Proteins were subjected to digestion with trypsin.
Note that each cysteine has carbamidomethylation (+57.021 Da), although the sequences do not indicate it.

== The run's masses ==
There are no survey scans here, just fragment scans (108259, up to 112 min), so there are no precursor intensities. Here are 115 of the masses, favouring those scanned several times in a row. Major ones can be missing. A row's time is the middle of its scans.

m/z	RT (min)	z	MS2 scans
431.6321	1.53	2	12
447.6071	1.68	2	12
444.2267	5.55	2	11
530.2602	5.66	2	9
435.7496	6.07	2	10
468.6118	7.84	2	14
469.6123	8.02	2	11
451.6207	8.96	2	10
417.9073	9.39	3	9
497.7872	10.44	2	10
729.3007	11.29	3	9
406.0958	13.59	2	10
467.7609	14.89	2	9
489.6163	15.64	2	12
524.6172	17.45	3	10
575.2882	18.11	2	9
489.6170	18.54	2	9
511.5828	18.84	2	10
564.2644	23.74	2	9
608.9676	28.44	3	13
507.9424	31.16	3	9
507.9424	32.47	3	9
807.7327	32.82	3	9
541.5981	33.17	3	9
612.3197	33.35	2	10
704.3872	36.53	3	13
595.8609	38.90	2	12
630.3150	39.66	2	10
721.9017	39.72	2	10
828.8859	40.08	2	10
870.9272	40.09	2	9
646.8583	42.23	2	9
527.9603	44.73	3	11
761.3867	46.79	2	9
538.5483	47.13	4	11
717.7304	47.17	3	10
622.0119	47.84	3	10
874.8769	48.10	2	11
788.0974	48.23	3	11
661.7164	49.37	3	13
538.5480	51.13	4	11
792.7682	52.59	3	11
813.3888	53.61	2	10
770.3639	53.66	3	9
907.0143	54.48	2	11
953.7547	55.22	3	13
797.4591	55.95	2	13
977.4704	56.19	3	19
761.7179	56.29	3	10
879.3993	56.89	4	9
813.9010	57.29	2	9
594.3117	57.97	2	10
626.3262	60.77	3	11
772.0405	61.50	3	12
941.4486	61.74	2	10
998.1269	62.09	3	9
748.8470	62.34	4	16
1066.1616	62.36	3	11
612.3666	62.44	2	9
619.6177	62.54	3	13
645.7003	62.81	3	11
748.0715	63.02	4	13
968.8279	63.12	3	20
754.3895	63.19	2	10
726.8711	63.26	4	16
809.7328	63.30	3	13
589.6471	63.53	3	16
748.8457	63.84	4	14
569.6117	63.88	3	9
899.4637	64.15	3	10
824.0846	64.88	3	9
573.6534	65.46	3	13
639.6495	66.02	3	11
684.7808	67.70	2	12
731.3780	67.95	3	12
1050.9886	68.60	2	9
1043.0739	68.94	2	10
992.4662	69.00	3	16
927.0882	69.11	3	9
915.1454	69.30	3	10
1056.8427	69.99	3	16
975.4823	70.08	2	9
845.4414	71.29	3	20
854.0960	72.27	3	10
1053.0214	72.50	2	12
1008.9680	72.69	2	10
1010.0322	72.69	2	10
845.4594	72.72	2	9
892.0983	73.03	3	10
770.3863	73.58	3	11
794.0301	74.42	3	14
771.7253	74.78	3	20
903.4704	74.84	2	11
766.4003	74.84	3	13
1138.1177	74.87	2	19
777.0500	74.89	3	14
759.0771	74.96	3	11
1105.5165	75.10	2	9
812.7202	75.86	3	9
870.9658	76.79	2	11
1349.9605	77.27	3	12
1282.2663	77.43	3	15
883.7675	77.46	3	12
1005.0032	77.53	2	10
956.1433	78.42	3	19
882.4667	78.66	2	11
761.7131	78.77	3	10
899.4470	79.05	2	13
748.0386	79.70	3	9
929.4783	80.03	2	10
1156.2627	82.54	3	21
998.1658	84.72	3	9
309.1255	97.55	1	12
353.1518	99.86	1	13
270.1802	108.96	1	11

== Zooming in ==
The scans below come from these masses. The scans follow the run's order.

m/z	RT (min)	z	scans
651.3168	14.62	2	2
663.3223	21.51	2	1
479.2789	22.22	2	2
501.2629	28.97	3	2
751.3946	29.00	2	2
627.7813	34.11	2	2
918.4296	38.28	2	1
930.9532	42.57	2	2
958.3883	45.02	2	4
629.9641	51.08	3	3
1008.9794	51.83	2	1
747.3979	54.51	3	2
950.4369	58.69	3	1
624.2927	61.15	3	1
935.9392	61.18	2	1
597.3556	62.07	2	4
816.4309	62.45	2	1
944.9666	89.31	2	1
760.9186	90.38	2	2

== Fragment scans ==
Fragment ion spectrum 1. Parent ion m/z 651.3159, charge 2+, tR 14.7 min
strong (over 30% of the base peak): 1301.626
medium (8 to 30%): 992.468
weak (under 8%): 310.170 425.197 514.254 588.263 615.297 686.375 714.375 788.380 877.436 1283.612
Peptide candidates:
1. LREDTVYDYK | confident, 99%
Interpreted peaks: y2 (310.170), y3 (425.197), b4 (514.254), y4 (588.263), b5 (615.297), a6 (686.375), b6 (714.375), y6 (788.380), b7 (877.436), b8 (992.468), precursor (1301.626)

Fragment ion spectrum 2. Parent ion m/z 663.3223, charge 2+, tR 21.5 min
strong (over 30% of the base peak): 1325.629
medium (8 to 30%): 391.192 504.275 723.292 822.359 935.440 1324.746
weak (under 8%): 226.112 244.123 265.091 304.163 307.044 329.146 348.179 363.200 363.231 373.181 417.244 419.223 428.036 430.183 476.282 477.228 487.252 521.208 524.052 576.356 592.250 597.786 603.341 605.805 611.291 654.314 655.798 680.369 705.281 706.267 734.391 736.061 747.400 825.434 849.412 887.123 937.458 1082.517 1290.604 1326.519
Peptide candidates:
1. DKFIVMDENSK | confident, 99%
Interpreted peaks: b2-H2O (226.112), b2 (244.123), y3 (348.179), a3 (363.200), b3-H2O (373.181), b3 (391.192), a4 (476.282), y4 (477.228), b4-NH3 (487.252), b4 (504.275), y5 (592.250), b5 (603.341), y10++ (605.805), precursor-H2O++ (654.314), y6-H2O (705.281), y6-NH3 (706.267), y6 (723.292), b6 (734.391), y7 (822.359), b7 (849.412), y8 (935.440), y9 (1082.517), precursor (1325.629)

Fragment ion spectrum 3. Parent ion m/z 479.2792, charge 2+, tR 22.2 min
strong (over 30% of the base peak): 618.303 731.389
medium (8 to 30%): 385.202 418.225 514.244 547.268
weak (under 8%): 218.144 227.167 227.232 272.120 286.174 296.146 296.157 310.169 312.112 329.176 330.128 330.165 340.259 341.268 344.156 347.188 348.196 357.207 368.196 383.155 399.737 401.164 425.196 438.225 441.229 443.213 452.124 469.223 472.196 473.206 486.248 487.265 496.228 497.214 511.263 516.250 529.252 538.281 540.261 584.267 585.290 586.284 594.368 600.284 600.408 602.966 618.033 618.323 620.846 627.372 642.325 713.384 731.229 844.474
Peptide candidates:
1. LILAEAEAK | confident, 99%
Interpreted peaks: y2 (218.144), int(AEA) (272.120), y3-H2O (329.176), int(EAE) (330.128), y3-NH3 (330.165), b3 (340.259), y3 (347.188), int(AEAE) (401.164), y4 (418.225), y5-H2O (529.252), y5 (547.268), y6-H2O (600.284), y6 (618.303), y7-H2O (713.384), y7 (731.389), y8 (844.474)

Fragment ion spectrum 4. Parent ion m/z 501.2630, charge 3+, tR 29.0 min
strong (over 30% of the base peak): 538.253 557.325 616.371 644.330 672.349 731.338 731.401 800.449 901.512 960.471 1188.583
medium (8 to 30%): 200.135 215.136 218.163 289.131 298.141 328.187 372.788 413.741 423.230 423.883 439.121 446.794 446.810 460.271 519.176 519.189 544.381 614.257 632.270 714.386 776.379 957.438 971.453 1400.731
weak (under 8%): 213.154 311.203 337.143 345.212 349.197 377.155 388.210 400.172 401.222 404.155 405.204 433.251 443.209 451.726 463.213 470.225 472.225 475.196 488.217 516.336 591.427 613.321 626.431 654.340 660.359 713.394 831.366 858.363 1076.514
Peptide candidates:
1. TLVLDCKDPEIAK | confident, 99%
Interpreted peaks: b2 (215.136), int(CK) (289.131), int(DCK) (404.155), y4 (460.271), y8-NH3++ (472.225), y9++ (538.253), y5 (557.325), y11++ (644.330), y6-H2O (654.340), y6 (672.349), y7 (800.449), y8 (960.471), y10 (1188.583), y12 (1400.731)

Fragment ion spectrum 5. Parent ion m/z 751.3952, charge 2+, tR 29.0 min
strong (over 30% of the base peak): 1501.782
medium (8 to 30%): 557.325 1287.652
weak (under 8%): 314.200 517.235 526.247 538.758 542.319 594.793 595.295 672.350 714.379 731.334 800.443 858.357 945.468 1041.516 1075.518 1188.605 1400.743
Same neutral mass as scan 4, in a different charge state and at about the same time. The peaks in common include that scan's y5, y6, y7, y10 and y12.
Peptide candidates:
1. TLVLDCKDPEIAK | confident, 99%
Interpreted peaks: b3 (314.200), b5 (542.319), y5 (557.325), y10++ (594.793), y6 (672.350), y7 (800.443), b8 (945.468), y9 (1075.518), y10 (1188.605), y11 (1287.652), y12 (1400.743), precursor (1501.782)

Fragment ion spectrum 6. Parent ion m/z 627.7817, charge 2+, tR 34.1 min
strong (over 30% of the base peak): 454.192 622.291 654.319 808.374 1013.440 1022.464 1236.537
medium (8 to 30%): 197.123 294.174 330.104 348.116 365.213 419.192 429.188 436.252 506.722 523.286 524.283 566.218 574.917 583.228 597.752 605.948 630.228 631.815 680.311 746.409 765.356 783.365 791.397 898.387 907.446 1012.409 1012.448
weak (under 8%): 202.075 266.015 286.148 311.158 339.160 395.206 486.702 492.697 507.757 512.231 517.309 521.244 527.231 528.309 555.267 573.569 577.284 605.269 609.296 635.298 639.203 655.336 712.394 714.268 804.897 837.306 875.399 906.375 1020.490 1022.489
Peptide candidates:
1. MTDVWTMQSR | confident, 99%
Interpreted peaks: b3-H2O (330.104), b3 (348.116), y4 (521.244), y5-NH3 (605.269), y5 (622.291), y6 (808.374), y7 (907.446), y8 (1022.464)

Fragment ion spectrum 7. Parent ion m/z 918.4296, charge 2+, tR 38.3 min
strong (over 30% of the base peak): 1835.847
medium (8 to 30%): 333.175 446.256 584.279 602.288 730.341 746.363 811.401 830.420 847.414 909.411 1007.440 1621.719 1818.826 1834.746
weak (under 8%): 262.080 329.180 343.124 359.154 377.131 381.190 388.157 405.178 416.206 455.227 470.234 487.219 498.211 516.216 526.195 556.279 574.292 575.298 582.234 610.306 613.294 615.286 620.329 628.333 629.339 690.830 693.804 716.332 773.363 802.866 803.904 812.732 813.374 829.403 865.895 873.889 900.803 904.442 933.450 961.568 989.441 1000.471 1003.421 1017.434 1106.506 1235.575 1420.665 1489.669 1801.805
Peptide candidates:
1. TINSWQVCTGNEIGEK | confident, 99%
Interpreted peaks: b3 (329.180), y3 (333.175), int(NSW) (388.157), b4 (416.206), y4 (446.256), int(NSWQ) (516.216), a5 (574.292), y5 (575.298), b5-H2O (584.279), b5 (602.288), b6 (730.341), y7 (746.363), b7-H2O (811.401), y8-H2O (829.403), y8 (847.414), precursor-H2O++ (909.411), b8 (989.441), y9 (1007.440), y10 (1106.506), y12 (1420.665), y13-H2O (1489.669), y14 (1621.719), precursor (1835.847)

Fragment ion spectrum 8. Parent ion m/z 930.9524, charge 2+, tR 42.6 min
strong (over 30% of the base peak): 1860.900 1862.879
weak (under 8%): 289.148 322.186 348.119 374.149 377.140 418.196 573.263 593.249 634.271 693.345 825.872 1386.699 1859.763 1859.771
Peptide candidates:
1. DFNVPLQDGKITDENR | fairly confident, 90%
Interpreted peaks: b3 (377.140), y3 (418.196), b5 (573.263), y5 (634.271), y12++ (693.345)

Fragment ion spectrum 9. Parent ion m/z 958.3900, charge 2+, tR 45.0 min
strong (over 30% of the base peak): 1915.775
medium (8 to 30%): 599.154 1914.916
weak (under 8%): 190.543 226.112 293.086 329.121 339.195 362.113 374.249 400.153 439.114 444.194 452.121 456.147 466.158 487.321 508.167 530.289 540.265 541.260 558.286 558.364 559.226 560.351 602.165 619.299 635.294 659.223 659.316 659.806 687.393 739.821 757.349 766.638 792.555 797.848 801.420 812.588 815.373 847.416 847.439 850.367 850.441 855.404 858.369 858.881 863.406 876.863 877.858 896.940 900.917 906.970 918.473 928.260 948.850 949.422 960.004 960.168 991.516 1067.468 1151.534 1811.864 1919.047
Peptide candidates:
1. YCDCPACAACEALLNK | fairly confident, 90%
Interpreted peaks: y4 (487.321), y5 (558.364), b4 (599.154), y12++ (659.316), y6 (687.393), y7 (847.439), y15++ (876.863), y8 (918.473), precursor (1915.775)

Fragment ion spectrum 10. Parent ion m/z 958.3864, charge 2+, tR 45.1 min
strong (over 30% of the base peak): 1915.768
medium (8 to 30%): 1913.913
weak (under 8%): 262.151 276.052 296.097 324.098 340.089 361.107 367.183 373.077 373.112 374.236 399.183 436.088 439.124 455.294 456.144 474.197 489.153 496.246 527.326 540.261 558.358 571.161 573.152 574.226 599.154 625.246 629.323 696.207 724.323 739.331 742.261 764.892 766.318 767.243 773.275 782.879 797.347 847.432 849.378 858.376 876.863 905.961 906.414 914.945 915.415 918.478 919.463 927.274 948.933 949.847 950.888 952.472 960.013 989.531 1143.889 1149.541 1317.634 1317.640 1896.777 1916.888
The same precursor as scan 9 and at about the same time. Shared peaks include scan 9's b4, y5, y7, y8 and y15++.
Peptide candidates:
1. YCDCPACAACEALLNK | confident, 99%
Interpreted peaks: b2 (324.098), y3 (374.236), b3 (439.124), int(CEAL) (474.197), int(CPAC) (489.153), y5 (558.358), a4 (571.161), b4 (599.154), b5 (696.207), y13++ (739.331), b6 (767.243), y7 (847.432), y15++ (876.863), y8 (918.478), b7 (927.274), y10 (1149.541), y12 (1317.634), precursor (1915.768)

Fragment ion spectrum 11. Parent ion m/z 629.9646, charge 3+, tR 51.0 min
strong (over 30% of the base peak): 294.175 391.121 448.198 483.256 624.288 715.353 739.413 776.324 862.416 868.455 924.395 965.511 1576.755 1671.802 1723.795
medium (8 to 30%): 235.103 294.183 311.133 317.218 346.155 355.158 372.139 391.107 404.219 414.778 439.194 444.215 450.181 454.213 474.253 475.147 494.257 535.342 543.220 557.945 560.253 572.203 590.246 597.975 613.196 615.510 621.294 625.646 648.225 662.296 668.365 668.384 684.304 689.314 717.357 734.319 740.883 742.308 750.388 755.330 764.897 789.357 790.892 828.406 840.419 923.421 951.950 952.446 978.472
Peptide candidates:
1. YFM[Oxidation]NTNLFDHVNIDK picked at isotope +1 | doubtful, 30%
2. anything else | leaning, 70%
Interpreted peaks: y8++ (494.257), y12++ (715.353), y7 (840.419), y14++ (862.416), y13 (1576.755), y14 (1723.795)

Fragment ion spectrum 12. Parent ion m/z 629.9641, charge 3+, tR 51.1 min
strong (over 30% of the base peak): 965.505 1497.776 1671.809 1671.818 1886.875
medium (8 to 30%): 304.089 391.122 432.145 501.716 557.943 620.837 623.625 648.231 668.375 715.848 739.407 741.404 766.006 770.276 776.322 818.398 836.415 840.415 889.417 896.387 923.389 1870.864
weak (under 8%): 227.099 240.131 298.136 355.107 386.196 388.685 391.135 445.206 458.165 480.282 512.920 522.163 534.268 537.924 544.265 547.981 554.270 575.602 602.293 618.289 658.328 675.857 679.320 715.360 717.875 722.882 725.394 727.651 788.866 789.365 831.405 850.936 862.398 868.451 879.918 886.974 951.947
Peptide candidates:
1. YFM[Oxidation]NTNLFDHVNIDK picked at isotope +1 | fairly confident, 85%
2. anything else | doubtful, 15%
Interpreted peaks: b3 (458.165), precursor-H2O+++ (623.625), y11++ (658.328), y12++ (715.360), y6 (725.394), b6-NH3 (770.276), y13++ (788.866), y13++ isotope (789.365), y7 (840.415), y14++ (862.398)

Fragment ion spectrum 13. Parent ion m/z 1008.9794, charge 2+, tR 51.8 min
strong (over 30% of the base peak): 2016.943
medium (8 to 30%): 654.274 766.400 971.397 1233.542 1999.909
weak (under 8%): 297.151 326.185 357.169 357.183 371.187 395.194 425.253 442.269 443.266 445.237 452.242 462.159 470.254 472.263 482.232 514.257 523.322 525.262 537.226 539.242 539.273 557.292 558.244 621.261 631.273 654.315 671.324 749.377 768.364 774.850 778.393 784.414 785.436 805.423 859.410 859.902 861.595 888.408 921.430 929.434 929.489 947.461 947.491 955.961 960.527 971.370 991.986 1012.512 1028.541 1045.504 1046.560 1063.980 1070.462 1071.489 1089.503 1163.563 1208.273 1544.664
Peptide candidates:
1. ELGAVSNLYVTTDDGSYGR | confident, 99%
Interpreted peaks: b4 (371.187), y3 (395.194), b5-H2O (452.242), b5 (470.254), y4 (482.232), b6-H2O (539.273), b6 (557.292), y6 (654.274), b7-NH3 (654.315), b7 (671.324), b8-H2O (766.400), b8 (784.414), y16++ (859.410), b9-H2O (929.489), b9 (947.491), y9 (971.397), b10-H2O (1028.541), b10 (1046.560), y10 (1070.462), y11 (1233.542), precursor (2016.943)

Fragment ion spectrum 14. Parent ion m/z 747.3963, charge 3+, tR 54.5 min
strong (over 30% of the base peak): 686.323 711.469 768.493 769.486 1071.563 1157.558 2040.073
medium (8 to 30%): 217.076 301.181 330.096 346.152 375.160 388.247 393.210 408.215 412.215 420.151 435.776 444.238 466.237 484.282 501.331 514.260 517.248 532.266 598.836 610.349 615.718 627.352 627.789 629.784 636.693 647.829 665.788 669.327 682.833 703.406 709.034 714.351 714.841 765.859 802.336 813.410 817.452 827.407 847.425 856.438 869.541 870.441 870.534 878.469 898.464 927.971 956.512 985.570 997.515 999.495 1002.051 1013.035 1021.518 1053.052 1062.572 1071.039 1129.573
Peptide candidates:
1. VTGATVHFVDAGTDTGPIILQK | fairly confident, 90%
Interpreted peaks: y3 (388.247), b5-H2O (412.215), y9-NH3++ (484.282), y4 (501.331), b10++ (514.260), y12-NH3++ (598.836), b14++ (686.323), y6 (711.469), y7 (768.493), b8 (813.410), y16++ (856.438), y8 (869.541), b18++ (870.441), y18++ (956.512), y21-NH3++ (1062.572), y21++ (1071.039), y20 (2040.073)

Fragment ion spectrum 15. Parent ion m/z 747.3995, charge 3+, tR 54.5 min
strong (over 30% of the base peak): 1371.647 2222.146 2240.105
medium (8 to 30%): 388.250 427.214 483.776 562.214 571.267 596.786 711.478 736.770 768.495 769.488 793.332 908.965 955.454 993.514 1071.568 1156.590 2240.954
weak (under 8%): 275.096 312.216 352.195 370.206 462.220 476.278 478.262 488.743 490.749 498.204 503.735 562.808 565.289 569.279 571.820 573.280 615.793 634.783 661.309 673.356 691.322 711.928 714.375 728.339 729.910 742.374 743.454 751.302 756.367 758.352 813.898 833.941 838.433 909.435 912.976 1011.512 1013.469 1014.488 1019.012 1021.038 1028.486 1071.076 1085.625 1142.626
The same precursor as scan 14 and at about the same time. The peaks in common include scan 14's y3, y6 and y7.
Peptide candidates:
1. VTGATVHFVDAGTDTGPIILQK | fairly confident, 90%
Interpreted peaks: y3 (388.250), y9-H2O++ (483.776), b12-H2O++ (569.279), y11++ (571.820), y6 (711.478), y21+++ (714.375), b16-H2O++ (756.367), y7 (768.495), b17++ (813.898), y21++ (1071.076), y10 (1085.625), y11 (1142.626), b14 (1371.647)

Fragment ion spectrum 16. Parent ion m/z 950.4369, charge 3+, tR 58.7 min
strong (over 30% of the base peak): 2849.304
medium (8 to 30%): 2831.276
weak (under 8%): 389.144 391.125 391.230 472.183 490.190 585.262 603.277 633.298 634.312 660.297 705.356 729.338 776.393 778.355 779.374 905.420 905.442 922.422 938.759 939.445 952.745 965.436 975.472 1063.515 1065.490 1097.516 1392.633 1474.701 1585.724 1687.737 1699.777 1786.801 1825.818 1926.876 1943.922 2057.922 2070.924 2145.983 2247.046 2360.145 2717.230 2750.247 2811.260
Peptide candidates:
1. VCETIGMDKIFYQNSGTEANEAMIK | confident, 99%
Interpreted peaks: b3 (389.144), int(CET) (391.125), y3 (391.230), b4-H2O (472.183), b4 (490.190), b5-H2O (585.262), b5 (603.277), b6 (660.297), y6 (705.356), b12++ (729.338), y7 (776.393), y14++ (778.355), y8 (905.442), b16++ (922.422), y10 (1063.515), y13 (1392.633), b13 (1585.724), b14 (1699.777), b15 (1786.801), b16-H2O (1825.818), b17-H2O (1926.876), y17 (1943.922), y20 (2247.046), y21 (2360.145), y24 (2750.247), precursor (2849.304)

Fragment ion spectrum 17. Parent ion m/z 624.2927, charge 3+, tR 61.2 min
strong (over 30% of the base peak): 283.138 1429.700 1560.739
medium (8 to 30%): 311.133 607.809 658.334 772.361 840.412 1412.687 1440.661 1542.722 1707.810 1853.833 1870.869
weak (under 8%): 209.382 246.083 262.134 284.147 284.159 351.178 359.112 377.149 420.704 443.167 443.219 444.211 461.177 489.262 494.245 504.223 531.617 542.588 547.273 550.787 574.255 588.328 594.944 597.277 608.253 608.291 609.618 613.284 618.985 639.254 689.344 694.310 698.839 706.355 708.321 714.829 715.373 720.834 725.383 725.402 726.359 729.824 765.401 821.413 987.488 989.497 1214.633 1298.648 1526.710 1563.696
Peptide candidates:
1. YFMNTNLFDHVNIDK | confident, 99%
Interpreted peaks: y2 (262.134), a2 (283.138), b2 (311.133), int(HVN) (351.178), y7++ (420.704), int(MNTN) (461.177), y4 (489.262), y8++ (494.245), y9++ (550.787), y5 (588.328), y10++ (607.809), b5-H2O (639.254), y11++ (658.334), y12-H2O++ (706.355), y6 (725.402), y13-NH3++ (772.361), y7 (840.412), y8 (987.488), y11-NH3 (1298.648), y12-NH3 (1412.687), y12 (1429.700), y13-H2O (1542.722), y13 (1560.739), y14 (1707.810), precursor (1870.869)

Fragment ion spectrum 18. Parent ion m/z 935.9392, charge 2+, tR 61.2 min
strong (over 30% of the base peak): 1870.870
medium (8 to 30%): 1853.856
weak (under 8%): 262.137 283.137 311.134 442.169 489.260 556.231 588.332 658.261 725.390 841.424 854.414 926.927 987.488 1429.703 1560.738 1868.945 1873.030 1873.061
Same neutral mass as scan 17, in a different charge state and at about the same time. Recurring here: that scan's b2, y2, y4, y5, y6, y8, y12 and y13.
Peptide candidates:
1. YFMNTNLFDHVNIDK | confident, 99%
Interpreted peaks: y2 (262.137), b2 (311.134), b3 (442.169), y4 (489.260), b4 (556.231), y5 (588.332), y6 (725.390), y14++ (854.414), precursor-H2O++ (926.927), y8 (987.488), y12 (1429.703), y13 (1560.738), precursor (1870.870)

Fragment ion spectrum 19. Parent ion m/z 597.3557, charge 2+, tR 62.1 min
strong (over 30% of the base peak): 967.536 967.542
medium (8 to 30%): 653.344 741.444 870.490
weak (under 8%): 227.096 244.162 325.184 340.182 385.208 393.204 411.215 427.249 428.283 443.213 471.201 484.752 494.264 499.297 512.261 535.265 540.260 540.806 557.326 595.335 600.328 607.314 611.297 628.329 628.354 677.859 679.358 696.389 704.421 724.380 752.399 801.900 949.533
Peptide candidates:
1. LIPELAELAPK | confident, 99%
Interpreted peaks: y2 (244.162), int(IPE) (340.182), int(LAEL) (427.249), y4 (428.283), int(ELAE) (443.213), int(PELAE) (540.260), y10++ (540.806), y5 (557.326), y6 (628.354), int(PELAEL) (653.344), y7 (741.444), y8 (870.490), y9-H2O (949.533), y9 (967.542)

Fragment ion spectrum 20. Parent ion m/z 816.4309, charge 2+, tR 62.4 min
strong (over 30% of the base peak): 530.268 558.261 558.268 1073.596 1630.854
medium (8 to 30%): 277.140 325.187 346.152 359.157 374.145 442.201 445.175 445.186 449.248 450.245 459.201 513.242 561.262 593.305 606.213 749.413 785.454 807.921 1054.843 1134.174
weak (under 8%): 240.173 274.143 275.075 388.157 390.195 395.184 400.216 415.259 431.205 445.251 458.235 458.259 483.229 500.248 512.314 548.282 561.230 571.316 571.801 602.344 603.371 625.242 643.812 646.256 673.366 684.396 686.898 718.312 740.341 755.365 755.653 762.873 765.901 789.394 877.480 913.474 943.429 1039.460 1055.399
Peptide candidates:
1. ALGCGVPVGAFVLNEK picked at isotope +1 | fairly confident, 90%
Interpreted peaks: int(PVGA) (325.187), int(GCGV) (374.145), y3 (390.195), a5 (431.205), b5 (459.201), b6 (558.268), y5 (602.344), y6 (749.413), y8 (877.480), y10 (1073.596), precursor (1630.854)

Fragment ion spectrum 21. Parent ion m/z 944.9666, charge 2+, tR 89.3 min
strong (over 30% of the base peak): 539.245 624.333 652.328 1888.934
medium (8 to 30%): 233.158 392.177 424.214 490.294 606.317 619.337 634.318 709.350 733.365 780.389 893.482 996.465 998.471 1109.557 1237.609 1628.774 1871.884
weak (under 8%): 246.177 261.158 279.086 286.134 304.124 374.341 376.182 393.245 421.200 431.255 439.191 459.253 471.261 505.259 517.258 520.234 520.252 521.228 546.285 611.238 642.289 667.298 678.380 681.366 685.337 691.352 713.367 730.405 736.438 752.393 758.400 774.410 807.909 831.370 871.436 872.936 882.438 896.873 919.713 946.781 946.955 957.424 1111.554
Peptide candidates:
1. FLYDIGAIDFDEPFVK | confident, 99%
Interpreted peaks: y2 (246.177), b2 (261.158), int(IDF) (376.182), int(LYD) (392.177), y3 (393.245), b3 (424.214), y4 (490.294), int(LYDI) (505.259), b4-H2O (521.228), b4 (539.245), y5 (619.337), a5 (624.333), b5-H2O (634.318), b5 (652.328), b6-H2O (691.352), b6 (709.350), y13++ (733.365), a7 (752.393), b7 (780.389), y15++ (871.436), b8 (893.482), y8 (996.465), y9 (1109.557), y11 (1237.609), y14 (1628.774), precursor (1888.934)

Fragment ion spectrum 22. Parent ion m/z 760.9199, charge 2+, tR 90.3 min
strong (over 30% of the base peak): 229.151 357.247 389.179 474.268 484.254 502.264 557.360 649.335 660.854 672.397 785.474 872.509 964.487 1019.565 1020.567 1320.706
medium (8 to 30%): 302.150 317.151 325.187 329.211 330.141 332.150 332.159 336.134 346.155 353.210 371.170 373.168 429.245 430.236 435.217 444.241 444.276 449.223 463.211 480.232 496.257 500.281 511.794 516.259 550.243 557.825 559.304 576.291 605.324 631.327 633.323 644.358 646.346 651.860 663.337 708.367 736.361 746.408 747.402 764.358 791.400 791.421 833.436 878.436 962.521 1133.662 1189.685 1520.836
Peptide candidates:
1. SIMGIFSLDLSKPI | confident, 99%
Interpreted peaks: y2 (229.151), int(IMG) (302.150), b3 (332.159), y3 (357.247), b4-H2O (371.170), b4 (389.179), int(DLSK) (444.241), y4 (444.276), int(FSLD) (463.211), a5 (474.268), b5-H2O (484.254), b5 (502.264), y5 (557.360), y10-H2O++ (557.825), b6-H2O (631.327), b6 (649.335), y12-H2O++ (651.860), y12++ (660.854), y6 (672.397), a7 (708.367), b7 (736.361), y7 (785.474), y8 (872.509), b9 (964.487), y9 (1019.565), y9 isotope (1020.567), y11 (1189.685), y12 (1320.706)

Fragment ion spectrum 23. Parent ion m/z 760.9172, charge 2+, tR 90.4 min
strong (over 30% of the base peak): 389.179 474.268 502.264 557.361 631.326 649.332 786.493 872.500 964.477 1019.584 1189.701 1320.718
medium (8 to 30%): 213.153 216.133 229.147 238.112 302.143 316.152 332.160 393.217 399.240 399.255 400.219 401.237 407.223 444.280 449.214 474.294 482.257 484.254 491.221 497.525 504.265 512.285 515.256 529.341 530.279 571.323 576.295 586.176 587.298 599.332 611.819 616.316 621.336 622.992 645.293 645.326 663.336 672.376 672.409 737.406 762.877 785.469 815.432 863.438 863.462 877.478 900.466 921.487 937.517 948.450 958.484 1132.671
The same precursor as scan 22 and at about the same time. The peaks in common include that scan's b9, y4, y5, y7, y8, y9, y11 and y12.
Peptide candidates:
1. SIMGIFSLDLSKPI | confident, 99%
Interpreted peaks: int(SK) (216.133), b3 (332.160), b4 (389.179), y4 (444.280), int(MGIF) (449.214), a5 (474.268), b5-H2O (484.254), b5 (502.264), y5 (557.361), a6 (621.336), b6-H2O (631.326), b6 (649.332), y6 (672.376), y7 (785.469), y8 (872.500), b9 (964.477), y9 (1019.584), y10 (1132.671), y11 (1189.701), y12 (1320.718)

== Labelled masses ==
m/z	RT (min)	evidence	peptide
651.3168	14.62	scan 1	LREDTVYDYK
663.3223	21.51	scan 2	DKFIVMDENSK
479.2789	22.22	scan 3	LILAEAEAK
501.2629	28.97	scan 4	TLVLDCKDPEIAK
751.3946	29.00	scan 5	TLVLDCKDPEIAK
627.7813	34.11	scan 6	MTDVWTMQSR
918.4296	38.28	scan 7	TINSWQVCTGNEIGEK
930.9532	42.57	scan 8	DFNVPLQDGKITDENR
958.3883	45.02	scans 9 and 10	YCDCPACAACEALLNK
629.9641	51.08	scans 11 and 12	YFM[Oxidation]NTNLFDHVNIDK picked at isotope +1
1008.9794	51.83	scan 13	ELGAVSNLYVTTDDGSYGR
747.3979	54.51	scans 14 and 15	VTGATVHFVDAGTDTGPIILQK
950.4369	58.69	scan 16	VCETIGMDKIFYQNSGTEANEAMIK
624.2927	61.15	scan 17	YFMNTNLFDHVNIDK
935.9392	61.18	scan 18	YFMNTNLFDHVNIDK
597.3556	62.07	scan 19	LIPELAELAPK
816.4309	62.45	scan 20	ALGCGVPVGAFVLNEK picked at isotope +1
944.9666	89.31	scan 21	FLYDIGAIDFDEPFVK
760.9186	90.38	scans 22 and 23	SIMGIFSLDLSKPI